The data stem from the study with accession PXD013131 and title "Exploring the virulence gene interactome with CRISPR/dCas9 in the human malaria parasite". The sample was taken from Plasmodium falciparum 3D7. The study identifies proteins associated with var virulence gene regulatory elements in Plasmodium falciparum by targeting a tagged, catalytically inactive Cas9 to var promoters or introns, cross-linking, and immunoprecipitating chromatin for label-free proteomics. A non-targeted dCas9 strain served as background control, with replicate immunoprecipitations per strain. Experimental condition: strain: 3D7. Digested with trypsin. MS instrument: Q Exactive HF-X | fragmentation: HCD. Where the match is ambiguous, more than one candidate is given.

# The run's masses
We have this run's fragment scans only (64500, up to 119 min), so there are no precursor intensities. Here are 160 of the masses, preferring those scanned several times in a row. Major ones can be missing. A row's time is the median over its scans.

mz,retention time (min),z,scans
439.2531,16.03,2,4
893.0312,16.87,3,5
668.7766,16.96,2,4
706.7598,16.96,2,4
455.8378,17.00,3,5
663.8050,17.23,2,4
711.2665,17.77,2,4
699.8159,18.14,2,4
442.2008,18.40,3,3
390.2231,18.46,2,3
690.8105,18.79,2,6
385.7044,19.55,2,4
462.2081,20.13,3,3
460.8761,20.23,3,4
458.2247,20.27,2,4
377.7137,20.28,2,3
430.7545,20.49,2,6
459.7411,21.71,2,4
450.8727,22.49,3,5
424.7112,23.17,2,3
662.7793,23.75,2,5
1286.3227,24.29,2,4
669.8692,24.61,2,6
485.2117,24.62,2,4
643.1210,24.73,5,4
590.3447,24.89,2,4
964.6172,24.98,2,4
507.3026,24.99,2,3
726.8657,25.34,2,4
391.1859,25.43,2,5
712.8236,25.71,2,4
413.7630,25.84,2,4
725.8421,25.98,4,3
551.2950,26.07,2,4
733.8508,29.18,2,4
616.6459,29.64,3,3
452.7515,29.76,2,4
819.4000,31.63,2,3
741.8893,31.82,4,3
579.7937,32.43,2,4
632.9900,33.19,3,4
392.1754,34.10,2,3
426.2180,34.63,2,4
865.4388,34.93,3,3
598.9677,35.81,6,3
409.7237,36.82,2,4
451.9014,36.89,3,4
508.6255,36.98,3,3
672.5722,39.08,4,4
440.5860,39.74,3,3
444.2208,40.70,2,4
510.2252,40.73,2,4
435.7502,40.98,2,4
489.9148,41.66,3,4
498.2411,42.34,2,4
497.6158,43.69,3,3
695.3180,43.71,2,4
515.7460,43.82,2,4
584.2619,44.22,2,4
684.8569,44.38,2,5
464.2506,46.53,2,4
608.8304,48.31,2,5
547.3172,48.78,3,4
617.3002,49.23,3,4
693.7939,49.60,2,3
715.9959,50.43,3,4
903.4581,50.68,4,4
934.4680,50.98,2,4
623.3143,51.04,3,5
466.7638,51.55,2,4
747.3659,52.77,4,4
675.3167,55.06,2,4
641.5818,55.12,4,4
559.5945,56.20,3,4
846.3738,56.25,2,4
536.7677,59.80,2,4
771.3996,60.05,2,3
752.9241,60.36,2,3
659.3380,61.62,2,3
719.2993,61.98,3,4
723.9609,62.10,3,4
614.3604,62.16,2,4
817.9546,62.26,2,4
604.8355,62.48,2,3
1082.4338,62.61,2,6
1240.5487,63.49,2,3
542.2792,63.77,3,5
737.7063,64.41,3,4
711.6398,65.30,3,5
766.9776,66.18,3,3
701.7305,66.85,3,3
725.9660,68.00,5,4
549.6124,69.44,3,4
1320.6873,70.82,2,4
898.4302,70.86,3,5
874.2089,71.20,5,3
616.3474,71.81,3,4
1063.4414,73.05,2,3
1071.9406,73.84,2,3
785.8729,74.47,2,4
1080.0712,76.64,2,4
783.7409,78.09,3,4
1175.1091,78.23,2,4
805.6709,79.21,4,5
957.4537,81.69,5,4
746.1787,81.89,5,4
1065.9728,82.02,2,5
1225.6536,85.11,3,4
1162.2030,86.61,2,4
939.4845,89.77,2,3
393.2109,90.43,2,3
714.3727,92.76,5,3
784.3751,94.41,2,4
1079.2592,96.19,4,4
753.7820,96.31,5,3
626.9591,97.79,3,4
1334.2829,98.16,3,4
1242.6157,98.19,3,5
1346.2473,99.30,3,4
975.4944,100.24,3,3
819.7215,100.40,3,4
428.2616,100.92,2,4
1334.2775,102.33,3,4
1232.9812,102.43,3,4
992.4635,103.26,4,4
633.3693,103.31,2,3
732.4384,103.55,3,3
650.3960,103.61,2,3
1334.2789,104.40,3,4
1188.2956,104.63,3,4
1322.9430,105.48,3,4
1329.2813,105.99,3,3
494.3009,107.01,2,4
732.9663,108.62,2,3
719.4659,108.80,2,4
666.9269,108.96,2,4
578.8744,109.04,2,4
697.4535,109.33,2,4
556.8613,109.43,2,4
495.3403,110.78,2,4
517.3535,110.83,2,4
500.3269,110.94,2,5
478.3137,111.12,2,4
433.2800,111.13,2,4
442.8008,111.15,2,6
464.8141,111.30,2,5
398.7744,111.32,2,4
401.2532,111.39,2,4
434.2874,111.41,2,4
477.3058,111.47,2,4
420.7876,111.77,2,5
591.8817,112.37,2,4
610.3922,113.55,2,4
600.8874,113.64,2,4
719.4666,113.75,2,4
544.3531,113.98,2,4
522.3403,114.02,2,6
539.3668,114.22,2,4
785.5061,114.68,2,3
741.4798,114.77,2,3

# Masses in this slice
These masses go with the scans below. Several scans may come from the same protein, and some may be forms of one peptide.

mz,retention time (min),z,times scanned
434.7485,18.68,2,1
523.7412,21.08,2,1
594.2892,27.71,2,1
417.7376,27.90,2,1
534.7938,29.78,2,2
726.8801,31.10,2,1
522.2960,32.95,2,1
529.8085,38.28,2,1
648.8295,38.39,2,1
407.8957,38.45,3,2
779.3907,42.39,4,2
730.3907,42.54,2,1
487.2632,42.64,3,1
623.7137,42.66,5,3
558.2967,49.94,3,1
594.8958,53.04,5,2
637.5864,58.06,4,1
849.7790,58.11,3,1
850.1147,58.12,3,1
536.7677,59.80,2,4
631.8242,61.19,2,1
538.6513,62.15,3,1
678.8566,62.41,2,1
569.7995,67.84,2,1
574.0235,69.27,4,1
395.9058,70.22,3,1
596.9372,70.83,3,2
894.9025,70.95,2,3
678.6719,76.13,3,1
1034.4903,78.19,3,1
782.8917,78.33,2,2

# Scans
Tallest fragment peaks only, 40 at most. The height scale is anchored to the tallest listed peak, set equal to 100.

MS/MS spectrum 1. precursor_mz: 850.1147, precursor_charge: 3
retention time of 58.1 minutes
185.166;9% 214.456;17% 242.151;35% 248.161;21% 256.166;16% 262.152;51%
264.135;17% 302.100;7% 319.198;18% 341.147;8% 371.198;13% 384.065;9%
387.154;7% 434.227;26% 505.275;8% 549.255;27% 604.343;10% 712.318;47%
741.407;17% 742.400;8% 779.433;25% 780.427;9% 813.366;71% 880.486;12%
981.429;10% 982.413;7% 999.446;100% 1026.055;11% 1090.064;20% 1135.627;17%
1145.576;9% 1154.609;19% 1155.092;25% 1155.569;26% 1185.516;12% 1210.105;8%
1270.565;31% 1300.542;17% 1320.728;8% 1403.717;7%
Interpreted peaks: b3 = 256.166, y2 = 262.152, y6++ = 371.198, y4 = 505.275, y5 = 604.343, y6 = 741.407, y19++ = 1090.064, y12 = 1403.717
Candidates, best first:
1) VGVISSIDKNMGTYDIIHVKDSR at M+1 (fairly high, 90%)
Protein: 40S ribosomal protein S4 (PF3D7_1105400, Q8IIU8)

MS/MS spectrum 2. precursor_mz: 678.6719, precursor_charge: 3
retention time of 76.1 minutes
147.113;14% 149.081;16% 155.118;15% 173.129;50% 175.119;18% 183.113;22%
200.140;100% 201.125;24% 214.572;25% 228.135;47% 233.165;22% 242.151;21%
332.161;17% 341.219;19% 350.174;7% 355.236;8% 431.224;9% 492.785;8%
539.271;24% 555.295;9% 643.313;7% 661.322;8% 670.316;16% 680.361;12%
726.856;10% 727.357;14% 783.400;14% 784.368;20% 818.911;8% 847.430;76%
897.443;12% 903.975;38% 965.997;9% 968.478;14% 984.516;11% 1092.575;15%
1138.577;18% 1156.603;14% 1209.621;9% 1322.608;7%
Interpreted peaks: y1 = 147.113, y4 = 555.295, y5 = 670.316, y6 = 784.368, y7 = 897.443, y8 = 968.478, y10 = 1138.577, y11 = 1209.621
Candidates, best first:
1) SSIFDM[Oxidation]KAGLALNDNFFK (fairly high, 90%)
Protein: Glyceraldehyde-3-phosphate dehydrogenase (PF3D7_1462800, Q8IKK7)

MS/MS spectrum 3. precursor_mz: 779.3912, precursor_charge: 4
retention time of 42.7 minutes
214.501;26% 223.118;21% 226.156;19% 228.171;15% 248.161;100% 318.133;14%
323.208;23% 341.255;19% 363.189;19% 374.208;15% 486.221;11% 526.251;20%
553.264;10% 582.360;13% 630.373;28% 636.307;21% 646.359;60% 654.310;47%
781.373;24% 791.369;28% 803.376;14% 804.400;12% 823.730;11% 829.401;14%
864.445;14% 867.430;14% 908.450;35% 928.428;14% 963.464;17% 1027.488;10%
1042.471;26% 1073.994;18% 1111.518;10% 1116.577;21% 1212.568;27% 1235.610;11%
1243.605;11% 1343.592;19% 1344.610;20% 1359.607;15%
Interpreted peaks: internal-PK = 226.156, b2 = 228.171, y2 = 248.161, internal-PPK = 323.208, b3 = 341.255, y3 = 363.189, internal-PIY = 374.208, y4 = 526.251, internal-PPKDD = 553.264, b6-CH4SO = 582.360, b6 = 646.359, y5 = 654.310, y6 = 791.369, y13++ = 803.376, y21+++ = 823.730, y15++ = 908.450, y7 = 928.428, y8 = 1042.471, y18++ = 1073.994, y10 = 1212.568
Candidates, best first:
1) KVIM[Oxidation]SAPPKDDTPIYVMGINHHQYDTK (high, 99%)
Protein: Glyceraldehyde-3-phosphate dehydrogenase (PF3D7_1462800, Q8IKK7)

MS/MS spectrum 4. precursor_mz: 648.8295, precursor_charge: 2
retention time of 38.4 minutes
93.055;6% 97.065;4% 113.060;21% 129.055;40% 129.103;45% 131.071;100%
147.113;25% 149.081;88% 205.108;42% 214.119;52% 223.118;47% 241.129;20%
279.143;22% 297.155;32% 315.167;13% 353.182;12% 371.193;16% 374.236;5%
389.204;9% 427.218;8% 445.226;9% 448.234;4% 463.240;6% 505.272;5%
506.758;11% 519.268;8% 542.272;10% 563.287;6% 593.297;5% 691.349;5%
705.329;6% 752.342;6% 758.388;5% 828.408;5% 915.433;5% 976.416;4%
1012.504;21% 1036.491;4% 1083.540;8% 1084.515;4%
Interpreted peaks: y1-H2O = 129.103, y1 = 147.113, b2 = 214.119, y3 = 374.236, y4 = 505.272, y8++ = 506.758, y9++ = 542.272, y5 = 691.349, y6 = 828.408, y7 = 915.433, y8 = 1012.504, b9 = 1036.491, y9 = 1083.540
Candidates, best first:
1) VNAPSHWMLNK (high, 99%)
Protein: 40S ribosomal protein S4 (PF3D7_1105400, Q8IIU8)

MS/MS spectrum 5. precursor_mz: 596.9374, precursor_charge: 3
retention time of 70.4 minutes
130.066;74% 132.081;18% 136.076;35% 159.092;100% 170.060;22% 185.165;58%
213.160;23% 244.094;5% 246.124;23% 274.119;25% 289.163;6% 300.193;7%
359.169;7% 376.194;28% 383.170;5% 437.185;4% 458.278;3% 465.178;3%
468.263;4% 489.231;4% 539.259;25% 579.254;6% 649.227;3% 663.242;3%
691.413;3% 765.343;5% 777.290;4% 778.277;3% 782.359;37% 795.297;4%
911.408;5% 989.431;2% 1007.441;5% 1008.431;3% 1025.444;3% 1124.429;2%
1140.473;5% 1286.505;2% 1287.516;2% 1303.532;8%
Interpreted peaks: imm(Y) = 136.076, imm(W) = 159.092, a2 = 185.165, b2 = 213.160, internal-NE = 244.094, internal-SW-CO = 246.124, internal-SW = 274.119, y2 = 289.163, b3 = 300.193, y3-NH3 = 359.169, y3 = 376.194, y6-NH3++ = 383.170, internal-SWY = 437.185, internal-WYD = 465.178, b4-H2O = 468.263, y4 = 539.259, y5-NH3 = 579.254, y6 = 782.359, y7 = 911.408, b8-H2O = 989.431, b8 = 1007.441, y8 = 1025.444, y9 = 1140.473, y10-NH3 = 1286.505, y10-NH3 isotope = 1287.516, y10 = 1303.532
Candidates, best first:
1) LVSWYDNEWGYSNR (high, 99%)
Protein: Glyceraldehyde-3-phosphate dehydrogenase (PF3D7_1462800, Q8IKK7)

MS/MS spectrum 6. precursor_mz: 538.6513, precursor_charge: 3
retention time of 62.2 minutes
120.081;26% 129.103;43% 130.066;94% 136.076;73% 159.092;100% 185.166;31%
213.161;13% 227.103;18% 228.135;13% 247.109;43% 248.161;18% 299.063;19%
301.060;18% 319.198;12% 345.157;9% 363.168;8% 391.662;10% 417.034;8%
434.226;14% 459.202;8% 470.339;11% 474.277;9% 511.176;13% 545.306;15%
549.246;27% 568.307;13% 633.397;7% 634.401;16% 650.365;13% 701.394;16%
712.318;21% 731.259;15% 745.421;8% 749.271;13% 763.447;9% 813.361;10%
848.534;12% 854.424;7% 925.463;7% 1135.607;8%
Interpreted peaks: imm(F) = 120.081, a2 = 185.166, b2 = 213.161, b9-NH3++ = 474.277, y6 = 650.365, y13++ = 701.394, y7-H2O = 745.421, y7 = 763.447
Candidates, best first:
1) VLPELNGKLTGVAFR (low, 60%)
Protein: Glyceraldehyde-3-phosphate dehydrogenase (PF3D7_1462800, Q8IKK7), if the peptide is right

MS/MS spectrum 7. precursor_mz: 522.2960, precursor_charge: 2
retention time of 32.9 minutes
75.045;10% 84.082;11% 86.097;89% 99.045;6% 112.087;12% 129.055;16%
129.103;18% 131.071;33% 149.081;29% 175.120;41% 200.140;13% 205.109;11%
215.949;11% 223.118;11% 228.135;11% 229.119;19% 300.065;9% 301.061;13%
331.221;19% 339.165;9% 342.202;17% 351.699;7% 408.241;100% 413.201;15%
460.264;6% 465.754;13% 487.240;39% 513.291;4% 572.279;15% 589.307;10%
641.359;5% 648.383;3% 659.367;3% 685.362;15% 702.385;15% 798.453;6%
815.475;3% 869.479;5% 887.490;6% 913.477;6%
Interpreted peaks: imm(L/I) = 86.097, imm(R-NH3) = 112.087, y1 = 175.120, b2 = 229.119, y2 = 331.221, b3 = 342.202, y5++ = 351.699, y6++ = 408.241, y3 = 460.264, y7++ = 465.754, prec-H2O++ = 513.291, y4-NH3 = 572.279, y4 = 589.307, y5-NH3 = 685.362, y5 = 702.385, y6-NH3 = 798.453, y6 = 815.475, b7 = 869.479, y7-NH3 = 913.477
Candidates, best first:
1) LDIIEERR (high, 99%)
Protein: 40S ribosomal protein S4 (PF3D7_1105400, Q8IIU8)

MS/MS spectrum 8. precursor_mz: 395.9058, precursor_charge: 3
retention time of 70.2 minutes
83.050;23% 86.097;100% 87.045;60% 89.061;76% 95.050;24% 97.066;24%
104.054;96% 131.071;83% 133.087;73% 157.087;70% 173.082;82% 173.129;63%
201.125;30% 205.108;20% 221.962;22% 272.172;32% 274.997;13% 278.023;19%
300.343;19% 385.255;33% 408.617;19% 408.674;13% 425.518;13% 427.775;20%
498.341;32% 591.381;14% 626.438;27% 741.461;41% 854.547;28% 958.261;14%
Interpreted peaks: imm(L/I) = 86.097, imm(M) = 104.054, y2 = 272.172, y3 = 385.255, y7++ = 427.775, y4 = 498.341, y5 = 626.438, y6 = 741.461, y7 = 854.547
Candidates, best first:
1) MSLLDKLLPR (high, 99%)
Protein: Chromatin remodeling protein (PF3D7_1104200, Q8IIW0)

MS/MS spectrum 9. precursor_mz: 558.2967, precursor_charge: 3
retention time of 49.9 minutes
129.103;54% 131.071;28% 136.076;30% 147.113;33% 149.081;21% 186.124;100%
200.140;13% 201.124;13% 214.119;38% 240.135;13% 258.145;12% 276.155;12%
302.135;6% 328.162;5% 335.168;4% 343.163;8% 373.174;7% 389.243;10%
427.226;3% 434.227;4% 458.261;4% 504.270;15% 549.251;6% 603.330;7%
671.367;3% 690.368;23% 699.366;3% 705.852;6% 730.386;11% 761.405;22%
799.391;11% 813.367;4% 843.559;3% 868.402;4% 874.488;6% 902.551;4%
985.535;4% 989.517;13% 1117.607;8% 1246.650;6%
Interpreted peaks: y1-H2O = 129.103, y1 = 147.113, a2 = 186.124, b2 = 214.119, y2-H2O = 258.145, y2 = 276.155, internal-SVD = 302.135, b3 = 328.162, internal-NVE = 343.163, internal-EKD = 373.174, y3 = 389.243, b4 = 427.226, y4 = 504.270, y5 = 603.330, y6 = 690.368, b13++ = 699.366, y13++ = 730.386, y7 = 761.405, b7 = 799.391, y8 = 874.488, y9 = 989.517, y10 = 1117.607, y11 = 1246.650
Candidates, best first:
1) NVNVEKDIASVDIEK (high, 99%)
Protein: Chromatin remodeling protein (PF3D7_1104200, Q8IIW0)

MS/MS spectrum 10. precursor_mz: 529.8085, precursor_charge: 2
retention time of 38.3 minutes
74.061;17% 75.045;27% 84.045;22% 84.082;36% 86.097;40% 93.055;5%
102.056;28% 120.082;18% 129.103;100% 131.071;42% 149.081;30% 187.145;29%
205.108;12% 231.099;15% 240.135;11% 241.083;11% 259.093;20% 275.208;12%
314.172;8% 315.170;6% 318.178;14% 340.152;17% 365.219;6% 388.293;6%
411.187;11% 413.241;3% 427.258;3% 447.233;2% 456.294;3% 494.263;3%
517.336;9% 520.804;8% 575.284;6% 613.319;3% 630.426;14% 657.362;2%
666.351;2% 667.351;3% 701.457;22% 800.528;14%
Interpreted peaks: imm(E-H2O) = 84.045, imm(K-NH3) = 84.082, imm(L/I) = 86.097, a1 = 102.056, y1-H2O = 129.103, a2 = 231.099, b2-H2O = 241.083, b2 = 259.093, y2 = 275.208, internal-ALE = 314.172, b3-H2O = 340.152, y3 = 388.293, b4-H2O = 411.187, internal-EVAL = 413.241, internal-ALEI = 427.258, y4 = 517.336, prec-H2O++ = 520.804, y5 = 630.426, y6 = 701.457, y7 = 800.528
Candidates, best first:
1) EEVALEIKK (high, 99%)
Protein: Glyceraldehyde-3-phosphate dehydrogenase (PF3D7_1462800, Q8IKK7)

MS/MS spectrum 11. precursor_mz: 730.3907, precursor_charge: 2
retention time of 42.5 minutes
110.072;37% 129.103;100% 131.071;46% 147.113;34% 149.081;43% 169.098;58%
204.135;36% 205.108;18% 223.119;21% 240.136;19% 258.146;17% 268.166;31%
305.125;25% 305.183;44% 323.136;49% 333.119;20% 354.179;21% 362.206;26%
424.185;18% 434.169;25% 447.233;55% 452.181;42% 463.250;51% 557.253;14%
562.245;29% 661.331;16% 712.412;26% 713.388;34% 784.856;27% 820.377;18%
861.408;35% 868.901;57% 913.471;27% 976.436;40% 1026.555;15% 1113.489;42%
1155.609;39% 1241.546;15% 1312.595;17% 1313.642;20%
Interpreted peaks: y1-H2O = 129.103, y1 = 147.113, y2 = 204.135, y3 = 305.183, b8 = 913.471, b9 = 1026.555, b10 = 1155.609
Candidates, best first:
1) VNDTVRLDLETGK (fairly high, 90%)
Protein: 40S ribosomal protein S4 (PF3D7_1105400, Q8IIU8)

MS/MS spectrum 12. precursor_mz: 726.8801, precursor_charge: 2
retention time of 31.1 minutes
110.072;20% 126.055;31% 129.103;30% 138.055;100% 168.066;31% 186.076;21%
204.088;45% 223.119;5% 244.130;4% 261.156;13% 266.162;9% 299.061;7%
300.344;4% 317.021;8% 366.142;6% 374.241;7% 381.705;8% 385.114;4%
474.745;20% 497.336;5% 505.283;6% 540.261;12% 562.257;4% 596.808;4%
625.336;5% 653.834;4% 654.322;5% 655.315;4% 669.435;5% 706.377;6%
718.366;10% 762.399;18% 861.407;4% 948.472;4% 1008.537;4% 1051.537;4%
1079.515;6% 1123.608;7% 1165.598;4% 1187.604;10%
Interpreted peaks: imm(H) = 110.072, y1-H2O = 129.103, y2-NH3 = 244.130, y2 = 261.156, y3 = 374.241, b7++ = 381.705, b8++ = 474.745, y4 = 505.283, b9++ = 540.261, b10++ = 596.808, b6 = 625.336, b11++ = 653.834, prec-NH3++ = 718.366, b7 = 762.399, b8 = 948.472, b9 = 1079.515
Candidates, best first:
1) RVNAPSHWMLNK (high, 99%)
Protein: 40S ribosomal protein S4 (PF3D7_1105400, Q8IIU8)

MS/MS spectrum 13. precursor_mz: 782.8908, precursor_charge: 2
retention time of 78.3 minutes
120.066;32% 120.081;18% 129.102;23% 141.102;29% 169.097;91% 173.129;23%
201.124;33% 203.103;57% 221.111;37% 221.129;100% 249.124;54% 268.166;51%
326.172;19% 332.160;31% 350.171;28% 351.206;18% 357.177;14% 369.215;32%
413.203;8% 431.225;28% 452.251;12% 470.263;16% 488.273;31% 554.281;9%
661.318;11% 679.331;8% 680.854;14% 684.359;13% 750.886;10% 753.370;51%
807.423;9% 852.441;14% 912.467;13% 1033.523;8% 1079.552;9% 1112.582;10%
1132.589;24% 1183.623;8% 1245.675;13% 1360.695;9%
Interpreted peaks: imm(F) = 120.081, b3 = 357.177, y6 = 753.370, y7 = 852.441, y9 = 1079.552
Candidates, best first:
1) NELENLVPYFNGR (fairly high, 90%)
Protein: H/ACA ribonucleoprotein complex subunit (PF3D7_1309500, Q8I700)

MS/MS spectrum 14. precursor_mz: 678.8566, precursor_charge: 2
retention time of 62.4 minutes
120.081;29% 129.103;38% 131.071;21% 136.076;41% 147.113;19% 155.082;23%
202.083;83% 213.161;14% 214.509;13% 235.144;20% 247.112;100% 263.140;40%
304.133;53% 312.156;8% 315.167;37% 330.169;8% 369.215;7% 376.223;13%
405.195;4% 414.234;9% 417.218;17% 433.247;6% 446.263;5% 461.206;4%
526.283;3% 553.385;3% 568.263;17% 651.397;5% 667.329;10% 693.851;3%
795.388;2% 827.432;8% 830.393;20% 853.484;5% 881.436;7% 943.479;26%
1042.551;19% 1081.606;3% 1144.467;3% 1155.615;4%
Interpreted peaks: y1-H2O = 129.103, imm(Y) = 136.076, y1 = 147.113, b2 = 202.083, b3 = 315.167, internal-VLY = 376.223, y3 = 405.195, b4 = 414.234, y4 = 568.263, y5 = 667.329, y6 = 830.393, y7 = 943.479, y8 = 1042.551
Candidates, best first:
1) SNIVLYVYEEK (high, 99%)
Protein: Vacuolar protein sorting-associated protein 29 (PF3D7_1406700, Q8IM27)

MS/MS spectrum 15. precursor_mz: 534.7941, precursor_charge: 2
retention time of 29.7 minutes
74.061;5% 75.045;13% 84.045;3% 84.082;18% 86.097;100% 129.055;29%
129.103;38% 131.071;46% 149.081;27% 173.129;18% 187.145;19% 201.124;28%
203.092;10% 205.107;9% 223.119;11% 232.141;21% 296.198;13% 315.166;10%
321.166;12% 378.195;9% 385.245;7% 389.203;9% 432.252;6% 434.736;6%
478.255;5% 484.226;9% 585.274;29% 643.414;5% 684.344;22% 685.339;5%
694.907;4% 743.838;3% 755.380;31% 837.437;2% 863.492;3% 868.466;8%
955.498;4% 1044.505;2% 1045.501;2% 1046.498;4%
Interpreted peaks: imm(T) = 74.061, imm(L/I) = 86.097, a2 = 173.129, b2 = 201.124, y2 = 232.141, b3-H2O = 296.198, y7++ = 378.195, b4 = 385.245, y8++ = 434.736, y9++ = 478.255, y4 = 484.226, y5 = 585.274, y6 = 684.344, y7 = 755.380, y8 = 868.466, y9 = 955.498
Candidates, best first:
1) LSIAVTHDGR (high, 99%)
Protein: 40S ribosomal protein S4 (PF3D7_1105400, Q8IIU8)

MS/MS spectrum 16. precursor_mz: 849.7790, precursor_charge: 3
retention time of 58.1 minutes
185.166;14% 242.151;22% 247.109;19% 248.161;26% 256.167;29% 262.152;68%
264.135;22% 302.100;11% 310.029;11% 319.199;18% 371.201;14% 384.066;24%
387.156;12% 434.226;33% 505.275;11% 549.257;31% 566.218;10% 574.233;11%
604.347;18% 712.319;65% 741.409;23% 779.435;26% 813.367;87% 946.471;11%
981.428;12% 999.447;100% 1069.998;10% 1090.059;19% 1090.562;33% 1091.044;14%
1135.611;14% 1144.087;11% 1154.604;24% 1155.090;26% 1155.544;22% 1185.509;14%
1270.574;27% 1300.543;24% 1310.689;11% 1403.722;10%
Interpreted peaks: b3 = 256.167, y2 = 262.152, y6++ = 371.201, y4 = 505.275, y5 = 604.347, y6 = 741.409, y16++ = 946.471, y19++ = 1090.059, y19++ isotope = 1090.562, y12 = 1403.722
Candidates, best first:
1) VGVISSIDKNMGTYDIIHVKDSR (fairly high, 90%)
Protein: 40S ribosomal protein S4 (PF3D7_1105400, Q8IIU8)

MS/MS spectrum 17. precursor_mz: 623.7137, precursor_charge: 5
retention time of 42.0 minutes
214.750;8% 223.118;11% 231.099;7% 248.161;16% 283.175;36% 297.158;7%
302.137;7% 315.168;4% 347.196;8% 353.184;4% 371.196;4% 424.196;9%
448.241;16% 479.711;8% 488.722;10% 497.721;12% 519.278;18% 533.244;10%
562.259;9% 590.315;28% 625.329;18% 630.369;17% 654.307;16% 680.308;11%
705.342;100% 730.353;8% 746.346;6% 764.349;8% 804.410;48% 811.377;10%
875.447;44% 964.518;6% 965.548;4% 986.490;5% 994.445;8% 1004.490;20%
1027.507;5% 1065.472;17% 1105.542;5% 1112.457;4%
Interpreted peaks: y2 = 248.161, b6 = 630.369, y5 = 654.307, y11++ = 680.308, y19+++ = 764.349, y13++ = 811.377
Candidates, best first:
1) KVIMSAPPKDDTPIYVM[Oxidation]GINHHQYDTK (low, 60%)
Protein: Glyceraldehyde-3-phosphate dehydrogenase (PF3D7_1462800, Q8IKK7), if the peptide is right

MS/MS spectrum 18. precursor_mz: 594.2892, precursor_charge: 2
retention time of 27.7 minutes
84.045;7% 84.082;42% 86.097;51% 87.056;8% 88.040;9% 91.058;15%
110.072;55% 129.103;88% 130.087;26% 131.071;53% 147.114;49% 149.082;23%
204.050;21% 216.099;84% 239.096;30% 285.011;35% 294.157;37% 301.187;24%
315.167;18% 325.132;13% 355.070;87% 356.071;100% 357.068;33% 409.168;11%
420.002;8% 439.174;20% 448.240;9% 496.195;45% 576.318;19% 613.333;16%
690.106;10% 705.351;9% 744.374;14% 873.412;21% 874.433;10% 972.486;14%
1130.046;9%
Interpreted peaks: imm(E-H2O) = 84.045, imm(K-NH3) = 84.082, imm(L/I) = 86.097, imm(N) = 87.056, imm(H) = 110.072, y1-H2O = 129.103, y1-NH3 = 130.087, y1 = 147.114, b2 = 216.099, b3 = 315.167, y5 = 613.333, y6 = 744.374, y7 = 873.412, y8 = 972.486
Candidates, best first:
1) TNVEMSELHK (fairly high, 90%)
Protein: Vacuolar protein sorting-associated protein 29 (PF3D7_1406700, Q8IM27)

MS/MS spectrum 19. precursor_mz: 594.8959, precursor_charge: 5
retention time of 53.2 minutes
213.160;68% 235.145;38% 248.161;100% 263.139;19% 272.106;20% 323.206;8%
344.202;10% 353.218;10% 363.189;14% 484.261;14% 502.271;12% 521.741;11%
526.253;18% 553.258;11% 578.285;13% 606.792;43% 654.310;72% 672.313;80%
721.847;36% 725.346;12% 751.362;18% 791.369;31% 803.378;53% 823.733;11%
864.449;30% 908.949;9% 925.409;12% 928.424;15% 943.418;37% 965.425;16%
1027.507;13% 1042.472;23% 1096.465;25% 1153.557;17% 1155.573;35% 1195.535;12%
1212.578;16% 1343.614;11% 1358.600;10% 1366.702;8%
Relative to scan 3, the neutral mass is about 144.09 Da lighter. The peaks in common include scan 3's y4, y5, y6, y7, y8, y10, y13++ and y21+++. Shifted by that mass: that scan's b6 to 502.271 (b5 here).
Interpreted peaks: b2 = 213.160, internal-YV-CO = 235.145, y2 = 248.161, internal-YV = 263.139, internal-PPK = 323.206, b3 = 344.202, y3 = 363.189, b5-H2O = 484.261, b5 = 502.271, y8++ = 521.741, y4 = 526.253, b11++ = 578.285, y10++ = 606.792, y5 = 654.310, y11++ = 672.313, y12++ = 721.847, y6 = 791.369, y13++ = 803.378, y21+++ = 823.733, y7 = 928.424, y8 = 1042.472, b11 = 1155.573, y10 = 1212.578, y11 = 1343.614
Candidates, best first:
1) VIMSAPPKDDTPIYVMGINHHQYDTK (high, 99%)
Protein: Glyceraldehyde-3-phosphate dehydrogenase (PF3D7_1462800, Q8IKK7)

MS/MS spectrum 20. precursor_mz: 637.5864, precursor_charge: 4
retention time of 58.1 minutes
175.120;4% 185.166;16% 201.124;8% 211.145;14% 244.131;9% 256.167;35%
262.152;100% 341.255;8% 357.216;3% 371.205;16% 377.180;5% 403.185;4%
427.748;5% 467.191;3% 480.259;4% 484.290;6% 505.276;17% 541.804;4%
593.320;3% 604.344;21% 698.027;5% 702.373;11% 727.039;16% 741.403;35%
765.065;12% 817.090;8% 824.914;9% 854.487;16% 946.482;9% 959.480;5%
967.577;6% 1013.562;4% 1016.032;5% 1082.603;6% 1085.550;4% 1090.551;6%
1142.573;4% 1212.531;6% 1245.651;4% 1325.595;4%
The same neutral mass as scan 16, at another charge and at about the same time. Recurring here: that scan's b3, y2, y4, y5, y6, y6++ and y16++.
Interpreted peaks: y1 = 175.120, internal-IS = 201.124, internal-DK = 244.131, b3 = 256.167, y2 = 262.152, internal-IDK = 357.216, y6++ = 371.205, y3 = 377.180, internal-SSID = 403.185, y7++ = 427.748, internal-HVKD = 480.259, y8++ = 484.290, y4 = 505.276, y9++ = 541.804, y5 = 604.344, y18+++ = 698.027, y12++ = 702.373, y19+++ = 727.039, y6 = 741.403, y14++ = 824.914, y7 = 854.487, y16++ = 946.482, y8 = 967.577, b10 = 1013.562, y9 = 1082.603, y10 = 1245.651
Candidates, best first:
1) VGVISSIDKNMGTYDIIHVKDSR (high, 99%)
Protein: 40S ribosomal protein S4 (PF3D7_1105400, Q8IIU8)

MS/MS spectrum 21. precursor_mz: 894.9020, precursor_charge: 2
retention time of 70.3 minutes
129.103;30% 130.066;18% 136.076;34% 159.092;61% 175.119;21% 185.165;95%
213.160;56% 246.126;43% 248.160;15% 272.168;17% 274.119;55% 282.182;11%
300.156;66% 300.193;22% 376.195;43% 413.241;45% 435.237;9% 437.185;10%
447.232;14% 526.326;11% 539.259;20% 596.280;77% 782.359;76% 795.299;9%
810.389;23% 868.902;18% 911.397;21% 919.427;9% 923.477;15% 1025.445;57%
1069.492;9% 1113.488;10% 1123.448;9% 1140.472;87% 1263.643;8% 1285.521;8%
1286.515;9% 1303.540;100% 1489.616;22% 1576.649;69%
Same neutral mass as scan 5, at another charge and at about the same time. Recurring here: that scan's b3, y3, y4, y6, y7, y8, y9 and y10.
Interpreted peaks: imm(Y) = 136.076, imm(W) = 159.092, y1 = 175.119, a2 = 185.165, b2 = 213.160, internal-SW-CO = 246.126, internal-SW = 274.119, b3-H2O = 282.182, b3 = 300.193, y3 = 376.195, internal-SWY = 437.185, y4 = 539.259, y5 = 596.280, y6 = 782.359, y7 = 911.397, y8 = 1025.445, y9-NH3 = 1123.448, y9 = 1140.472, y10-H2O = 1285.521, y10-NH3 = 1286.515, y10 = 1303.540, y11 = 1489.616, y12 = 1576.649
Candidates, best first:
1) LVSWYDNEWGYSNR (high, 99%)
Protein: Glyceraldehyde-3-phosphate dehydrogenase (PF3D7_1462800, Q8IKK7)

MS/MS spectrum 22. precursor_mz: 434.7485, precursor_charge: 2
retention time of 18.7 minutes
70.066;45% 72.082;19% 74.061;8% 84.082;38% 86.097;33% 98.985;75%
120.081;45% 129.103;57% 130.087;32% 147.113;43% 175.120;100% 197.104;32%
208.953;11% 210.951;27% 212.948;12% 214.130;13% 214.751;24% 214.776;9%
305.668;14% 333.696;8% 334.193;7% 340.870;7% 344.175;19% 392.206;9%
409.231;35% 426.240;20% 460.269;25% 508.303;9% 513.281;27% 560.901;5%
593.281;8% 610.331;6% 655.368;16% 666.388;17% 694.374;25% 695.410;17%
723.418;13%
Interpreted peaks: imm(P) = 70.066, imm(V) = 72.082, imm(F) = 120.081, y1 = 175.120, b2-NH3 = 197.104, b2 = 214.130, b3-NH3 = 344.175, y3-NH3 = 392.206, y3 = 409.231, prec-NH3++ = 426.240, b4 = 460.269, y4 = 508.303, y5 = 655.368, a6 = 666.388, b6 = 694.374
Candidates, best first:
1) GRFVPHR (fairly high, 95%)
Protein: 40S ribosomal protein S4 (PF3D7_1105400, Q8IIU8)

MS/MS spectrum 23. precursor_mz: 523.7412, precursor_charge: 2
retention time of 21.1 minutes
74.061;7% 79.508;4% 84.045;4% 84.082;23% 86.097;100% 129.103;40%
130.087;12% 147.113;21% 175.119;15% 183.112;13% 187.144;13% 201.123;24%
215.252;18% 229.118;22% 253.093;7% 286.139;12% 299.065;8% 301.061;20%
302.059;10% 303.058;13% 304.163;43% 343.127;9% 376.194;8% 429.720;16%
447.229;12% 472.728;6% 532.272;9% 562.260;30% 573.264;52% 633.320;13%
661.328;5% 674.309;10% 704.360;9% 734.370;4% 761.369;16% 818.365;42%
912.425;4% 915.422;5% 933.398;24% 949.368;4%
Interpreted peaks: imm(T) = 74.061, imm(E-H2O) = 84.045, imm(L/I) = 86.097, y1 = 175.119, a2 = 201.123, b2 = 229.118, b3 = 286.139, y2 = 304.163, y5 = 573.264, y6 = 674.309, y8 = 818.365, y9 = 933.398
Candidates, best first:
1) IDGSTPGDER (high, 99%)
Protein: Chromatin remodeling protein (PF3D7_1104200, Q8IIW0)

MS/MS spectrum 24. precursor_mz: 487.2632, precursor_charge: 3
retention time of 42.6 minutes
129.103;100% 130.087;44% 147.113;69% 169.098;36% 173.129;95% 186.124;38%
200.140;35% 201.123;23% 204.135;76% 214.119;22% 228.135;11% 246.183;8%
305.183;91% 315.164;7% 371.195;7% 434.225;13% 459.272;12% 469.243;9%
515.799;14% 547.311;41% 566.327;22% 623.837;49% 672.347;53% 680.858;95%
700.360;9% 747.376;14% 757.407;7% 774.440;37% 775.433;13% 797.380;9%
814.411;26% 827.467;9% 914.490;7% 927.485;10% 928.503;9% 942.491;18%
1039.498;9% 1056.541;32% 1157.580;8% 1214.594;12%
The same neutral mass as scan 11, at another charge and at about the same time. Recurring here: that scan's y1, y2 and y3.
Interpreted peaks: y1-H2O = 129.103, y1-NH3 = 130.087, y1 = 147.113, internal-TV-CO = 173.129, a2 = 186.124, internal-TV = 201.123, y2 = 204.135, b2 = 214.119, y3 = 305.183, y4 = 434.225, y9++ = 515.799, y5 = 547.311, y10++ = 566.327, y11++ = 623.837, y12-NH3++ = 672.347, y12++ = 680.858, y7-H2O = 757.407, y8-NH3 = 914.490
Candidates, best first:
1) VNDTVRLDLETGK (high, 99%)
Protein: 40S ribosomal protein S4 (PF3D7_1105400, Q8IIU8)

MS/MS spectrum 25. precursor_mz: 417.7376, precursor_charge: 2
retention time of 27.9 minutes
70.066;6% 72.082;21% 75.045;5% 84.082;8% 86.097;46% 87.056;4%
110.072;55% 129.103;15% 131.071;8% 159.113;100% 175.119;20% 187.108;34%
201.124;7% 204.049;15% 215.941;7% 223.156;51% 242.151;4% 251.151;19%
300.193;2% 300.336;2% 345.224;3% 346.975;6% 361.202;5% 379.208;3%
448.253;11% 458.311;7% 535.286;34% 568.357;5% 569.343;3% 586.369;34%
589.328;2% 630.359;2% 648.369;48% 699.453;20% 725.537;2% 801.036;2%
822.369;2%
Interpreted peaks: imm(V) = 72.082, imm(L/I) = 86.097, a2 = 159.113, y1 = 175.119, b2 = 187.108, internal-LS = 201.124, b3 = 300.193, y4 = 448.253, y5 = 535.286, y6-H2O = 630.359, y6 = 648.369
Candidates, best first:
1) SVLSSSVR (medium, 70%)
Protein: Chromatin remodeling protein (PF3D7_1104200, Q8IIW0), if the peptide is right

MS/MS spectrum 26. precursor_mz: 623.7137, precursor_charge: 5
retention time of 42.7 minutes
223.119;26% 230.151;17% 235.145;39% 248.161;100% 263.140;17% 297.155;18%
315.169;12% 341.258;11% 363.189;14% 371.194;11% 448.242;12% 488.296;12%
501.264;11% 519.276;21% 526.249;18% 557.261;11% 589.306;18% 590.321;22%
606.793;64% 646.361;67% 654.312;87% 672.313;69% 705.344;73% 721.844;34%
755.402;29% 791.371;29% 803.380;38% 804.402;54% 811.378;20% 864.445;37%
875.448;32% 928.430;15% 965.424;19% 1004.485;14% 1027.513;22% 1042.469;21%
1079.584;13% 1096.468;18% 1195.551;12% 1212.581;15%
The same neutral mass as scan 3, at another charge and at about the same time. The peaks in common include that scan's y3, y4, y5, y6, y7, y8, y10 and y13++.
Interpreted peaks: y2-H2O = 230.151, internal-YV-CO = 235.145, y2 = 248.161, internal-YV = 263.140, b6-NH3++ = 315.169, b3 = 341.258, y3 = 363.189, b4 = 488.296, y4 = 526.249, internal-PKDDT = 557.261, y10++ = 606.793, b6 = 646.361, y5 = 654.312, y11++ = 672.313, y12++ = 721.844, b14++ = 755.402, y6 = 791.371, y13++ = 803.380, y7 = 928.430, y8 = 1042.469, y10-NH3 = 1195.551, y10 = 1212.581
Candidates, best first:
1) KVIM[Oxidation]SAPPKDDTPIYVMGINHHQYDTK (high, 99%)
Protein: Glyceraldehyde-3-phosphate dehydrogenase (PF3D7_1462800, Q8IKK7)

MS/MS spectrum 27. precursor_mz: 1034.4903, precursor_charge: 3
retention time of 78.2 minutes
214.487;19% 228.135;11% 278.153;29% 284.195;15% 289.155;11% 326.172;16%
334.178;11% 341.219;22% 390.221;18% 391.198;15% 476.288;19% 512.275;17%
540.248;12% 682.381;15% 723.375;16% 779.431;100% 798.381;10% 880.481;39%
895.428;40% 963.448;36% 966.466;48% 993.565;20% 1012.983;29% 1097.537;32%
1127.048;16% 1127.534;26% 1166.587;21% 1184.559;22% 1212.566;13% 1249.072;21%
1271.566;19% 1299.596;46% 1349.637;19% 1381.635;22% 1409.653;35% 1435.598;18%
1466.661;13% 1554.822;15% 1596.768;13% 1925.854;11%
Interpreted peaks: y2 = 278.153, b3 = 284.195, internal-LGY = 334.178, b4 = 341.219, y4 = 540.248, y13++ = 798.381, y16++ = 963.448, y8-NH3 = 966.466, y17++ = 1012.983, y9 = 1097.537, y19++ = 1127.048, y20++ = 1184.559, y10 = 1212.566, y21++ = 1249.072, y22++ = 1299.596, y11 = 1349.637, y24++ = 1409.653, y16 = 1925.854
Candidates, best first:
1) GILGYTEDEVVSQDFVHDNRSSIFDMK (high, 99%)
Protein: Glyceraldehyde-3-phosphate dehydrogenase (PF3D7_1462800, Q8IKK7)

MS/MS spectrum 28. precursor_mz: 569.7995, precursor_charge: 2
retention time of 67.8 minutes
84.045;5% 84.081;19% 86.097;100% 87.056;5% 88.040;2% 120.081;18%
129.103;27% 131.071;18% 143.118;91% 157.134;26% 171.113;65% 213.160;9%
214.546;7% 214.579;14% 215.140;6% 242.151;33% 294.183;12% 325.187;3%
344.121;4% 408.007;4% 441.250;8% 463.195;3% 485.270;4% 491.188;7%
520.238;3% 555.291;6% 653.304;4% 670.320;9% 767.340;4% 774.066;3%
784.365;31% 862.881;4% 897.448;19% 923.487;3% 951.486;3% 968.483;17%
Compared with scan 2, this peptide measures about 895.41 Da lighter. Shared peaks include scan 2's y4, y5, y6, y7 and y8.
Interpreted peaks: imm(K-NH3) = 84.081, imm(L/I) = 86.097, imm(N) = 87.056, imm(D) = 88.040, imm(F) = 120.081, y1-H2O = 129.103, a2 = 143.118, b2 = 171.113, b3 = 242.151, y2 = 294.183, internal-NDN = 344.121, y3 = 441.250, internal-NDNF = 491.188, y4 = 555.291, y5 = 670.320, y6-NH3 = 767.340, y6 = 784.365, y7 = 897.448, y8 = 968.483
Candidates, best first:
1) GLALNDNFFK (high, 99%)
Protein: Glyceraldehyde-3-phosphate dehydrogenase (PF3D7_1462800, Q8IKK7)

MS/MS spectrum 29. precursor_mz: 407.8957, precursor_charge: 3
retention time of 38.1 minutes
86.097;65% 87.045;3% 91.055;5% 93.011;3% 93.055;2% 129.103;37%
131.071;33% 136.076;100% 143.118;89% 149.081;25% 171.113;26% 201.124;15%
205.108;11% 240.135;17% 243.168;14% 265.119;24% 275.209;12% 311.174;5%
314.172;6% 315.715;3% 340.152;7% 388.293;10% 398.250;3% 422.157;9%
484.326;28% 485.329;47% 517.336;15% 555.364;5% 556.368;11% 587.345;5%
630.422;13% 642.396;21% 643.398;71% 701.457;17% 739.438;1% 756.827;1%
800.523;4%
Against scan 10, the neutral mass is about 163.06 Da heavier. Shared peaks include that scan's y2, y3, y4, y5, y6 and y7. Moved by the same mass: scan 10's b2 to 422.157 (b3 here).
Interpreted peaks: imm(L/I) = 86.097, y1-H2O = 129.103, imm(Y) = 136.076, a2 = 265.119, y2 = 275.209, internal-ALE = 314.172, y5++ = 315.715, y3 = 388.293, b3 = 422.157, y4 = 517.336, y5 = 630.422, y6 = 701.457, y7 = 800.523
Candidates, best first:
1) YEEVALEIKK (high, 99%)
Protein: Glyceraldehyde-3-phosphate dehydrogenase (PF3D7_1462800, Q8IKK7)

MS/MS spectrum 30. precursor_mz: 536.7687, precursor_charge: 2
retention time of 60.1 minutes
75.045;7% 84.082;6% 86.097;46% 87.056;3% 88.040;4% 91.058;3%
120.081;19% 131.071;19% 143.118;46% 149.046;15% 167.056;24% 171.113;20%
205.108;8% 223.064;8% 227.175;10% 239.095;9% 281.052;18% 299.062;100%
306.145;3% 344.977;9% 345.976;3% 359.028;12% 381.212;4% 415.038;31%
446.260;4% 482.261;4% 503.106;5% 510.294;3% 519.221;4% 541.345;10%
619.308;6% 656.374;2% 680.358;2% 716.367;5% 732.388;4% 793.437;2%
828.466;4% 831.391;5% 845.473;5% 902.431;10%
Interpreted peaks: imm(K-NH3) = 84.082, imm(L/I) = 86.097, imm(D) = 88.040, imm(F) = 120.081, a2 = 143.118, b2 = 171.113, y3 = 381.212, y4 = 482.261, y6 = 716.367, y7 = 831.391, y8 = 902.431
Candidates, best first:
1) GLADSFTFSK (high, 99%)
Protein: Regulator of chromosome condensation, putative (PF3D7_0418600, Q8I1Q1)

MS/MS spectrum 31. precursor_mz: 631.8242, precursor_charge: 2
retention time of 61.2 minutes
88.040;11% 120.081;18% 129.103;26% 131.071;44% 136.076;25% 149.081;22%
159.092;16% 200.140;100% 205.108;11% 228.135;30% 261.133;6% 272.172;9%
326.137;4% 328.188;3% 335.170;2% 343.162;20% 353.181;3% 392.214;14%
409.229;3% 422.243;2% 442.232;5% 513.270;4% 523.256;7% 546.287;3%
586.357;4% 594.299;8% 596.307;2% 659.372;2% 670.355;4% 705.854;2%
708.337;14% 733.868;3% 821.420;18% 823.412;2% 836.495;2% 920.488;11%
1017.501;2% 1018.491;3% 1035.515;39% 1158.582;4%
Interpreted peaks: imm(D) = 88.040, y1-H2O = 129.103, a2 = 200.140, b2 = 228.135, b3-NH3 = 326.137, internal-IDV = 328.188, b3 = 343.162, y4 = 392.214, b4 = 442.232, y5 = 523.256, y7 = 708.337, y8 = 821.420, y9 = 920.488, y10-H2O = 1017.501, y10-NH3 = 1018.491, y10 = 1035.515
Candidates, best first:
1) NIDVLNAMTGSK (high, 99%)
Protein: Chromatin remodeling protein (PF3D7_1104200, Q8IIW0)

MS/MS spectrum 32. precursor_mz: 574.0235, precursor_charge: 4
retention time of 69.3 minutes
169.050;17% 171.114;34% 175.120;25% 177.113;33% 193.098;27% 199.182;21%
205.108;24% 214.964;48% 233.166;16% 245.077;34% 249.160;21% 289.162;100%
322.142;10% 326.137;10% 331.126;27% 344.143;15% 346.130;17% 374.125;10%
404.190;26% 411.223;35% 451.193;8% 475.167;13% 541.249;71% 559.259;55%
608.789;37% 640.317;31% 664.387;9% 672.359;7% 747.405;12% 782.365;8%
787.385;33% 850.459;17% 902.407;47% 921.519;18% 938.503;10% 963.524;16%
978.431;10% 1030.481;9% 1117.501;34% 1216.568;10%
Against scan 27, the neutral mass is about 808.38 Da lighter. Shifted by that mass, divided by the ion's charge: that scan's y10 to 404.190 (y3 here), y11 to 541.249 (y4 here), y16++ to 559.259 (y9++ here), y17++ to 608.789 (y10++ here).
Interpreted peaks: b2 = 171.114, y1 = 175.120, internal-ED = 245.077, y2 = 289.162, internal-GYT = 322.142, internal-DEV-H2O = 326.137, internal-SQD = 331.126, internal-DEV = 344.143, y3 = 404.190, internal-TEDE = 475.167, y4 = 541.249, y9++ = 559.259, y10++ = 608.789, y5 = 640.317, y6 = 787.385, y7 = 902.407, b9 = 978.431, y8 = 1030.481, y9 = 1117.501, y10 = 1216.568
Candidates, best first:
1) GILGYTEDEVVSQDFVHDNR (high, 99%)
Protein: Glyceraldehyde-3-phosphate dehydrogenase (PF3D7_1462800, Q8IKK7)

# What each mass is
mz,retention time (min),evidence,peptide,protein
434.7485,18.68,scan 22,GRFVPHR,40S ribosomal protein S4 (Q8IIU8)
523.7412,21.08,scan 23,IDGSTPGDER,Chromatin remodeling protein (Q8IIW0)
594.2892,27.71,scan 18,TNVEMSELHK,Vacuolar protein sorting-associated protein 29 (Q8IM27)
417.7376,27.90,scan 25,SVLSSSVR (uncertain),"Chromatin remodeling protein (Q8IIW0), if the peptide is right"
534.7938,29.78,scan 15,LSIAVTHDGR,40S ribosomal protein S4 (Q8IIU8)
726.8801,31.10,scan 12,RVNAPSHWMLNK,40S ribosomal protein S4 (Q8IIU8)
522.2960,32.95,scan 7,LDIIEERR,40S ribosomal protein S4 (Q8IIU8)
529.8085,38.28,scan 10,EEVALEIKK,Glyceraldehyde-3-phosphate dehydrogenase (Q8IKK7)
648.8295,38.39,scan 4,VNAPSHWMLNK,40S ribosomal protein S4 (Q8IIU8)
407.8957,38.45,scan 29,YEEVALEIKK,Glyceraldehyde-3-phosphate dehydrogenase (Q8IKK7)
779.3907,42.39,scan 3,KVIM[Oxidation]SAPPKDDTPIYVMGINHHQYDTK,Glyceraldehyde-3-phosphate dehydrogenase (Q8IKK7)
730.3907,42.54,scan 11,VNDTVRLDLETGK,40S ribosomal protein S4 (Q8IIU8)
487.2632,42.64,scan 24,VNDTVRLDLETGK,40S ribosomal protein S4 (Q8IIU8)
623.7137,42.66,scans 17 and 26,KVIM[Oxidation]SAPPKDDTPIYVMGINHHQYDTK,Glyceraldehyde-3-phosphate dehydrogenase (Q8IKK7)
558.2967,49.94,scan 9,NVNVEKDIASVDIEK,Chromatin remodeling protein (Q8IIW0)
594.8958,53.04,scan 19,VIMSAPPKDDTPIYVMGINHHQYDTK,Glyceraldehyde-3-phosphate dehydrogenase (Q8IKK7)
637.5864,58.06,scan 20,VGVISSIDKNMGTYDIIHVKDSR,40S ribosomal protein S4 (Q8IIU8)
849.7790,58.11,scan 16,VGVISSIDKNMGTYDIIHVKDSR,40S ribosomal protein S4 (Q8IIU8)
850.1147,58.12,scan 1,VGVISSIDKNMGTYDIIHVKDSR at M+1,40S ribosomal protein S4 (Q8IIU8)
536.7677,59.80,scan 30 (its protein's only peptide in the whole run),GLADSFTFSK,"Regulator of chromosome condensation, putative (Q8I1Q1) (rests on one peptide)"
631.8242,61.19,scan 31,NIDVLNAMTGSK,Chromatin remodeling protein (Q8IIW0)
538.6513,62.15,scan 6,VLPELNGKLTGVAFR (uncertain),"Glyceraldehyde-3-phosphate dehydrogenase (Q8IKK7), if the peptide is right"
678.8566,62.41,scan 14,SNIVLYVYEEK,Vacuolar protein sorting-associated protein 29 (Q8IM27)
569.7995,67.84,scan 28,GLALNDNFFK,Glyceraldehyde-3-phosphate dehydrogenase (Q8IKK7)
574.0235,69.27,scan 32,GILGYTEDEVVSQDFVHDNR,Glyceraldehyde-3-phosphate dehydrogenase (Q8IKK7)
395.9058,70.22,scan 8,MSLLDKLLPR,Chromatin remodeling protein (Q8IIW0)
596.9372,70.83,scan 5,LVSWYDNEWGYSNR,Glyceraldehyde-3-phosphate dehydrogenase (Q8IKK7)
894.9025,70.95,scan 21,LVSWYDNEWGYSNR,Glyceraldehyde-3-phosphate dehydrogenase (Q8IKK7)
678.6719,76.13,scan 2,SSIFDM[Oxidation]KAGLALNDNFFK,Glyceraldehyde-3-phosphate dehydrogenase (Q8IKK7)
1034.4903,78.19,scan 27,GILGYTEDEVVSQDFVHDNRSSIFDMK,Glyceraldehyde-3-phosphate dehydrogenase (Q8IKK7)
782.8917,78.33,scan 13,NELENLVPYFNGR,H/ACA ribonucleoprotein complex subunit (Q8I700)

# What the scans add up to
- Scans 1, 4, 7, 11, 12, 15, 16, 20, 22 and 24: 7 peptides of 40S ribosomal protein S4 (PF3D7_1105400, Q8IIU8). These scans cover residues 11-22, 107-113, 136-145, 156-168, 192-214 and 246-253 of its 261 residues.
- Scans 2, 3, 5, 10, 19, 21, 26, 27, 28, 29 and 32: 9 peptides of Glyceraldehyde-3-phosphate dehydrogenase (PF3D7_1462800, Q8IKK7). These scans cover residues 118-144, 258-267 and 275-326 of its 337 residues. Scans 6 and 17 may belong here too.
- Scans 8, 9, 23 and 31: 4 peptides of Chromatin remodeling protein (PF3D7_1104200, Q8IIW0). These scans cover residues 576-587, 628-637, 672-681 and 1181-1195 of its 1426 residues. Scan 25 may belong here too.
- Scans 14 and 18: 2 peptides of Vacuolar protein sorting-associated protein 29 (PF3D7_1406700, Q8IM27). These scans cover residues 167-177 and 181-190 of its 194 residues.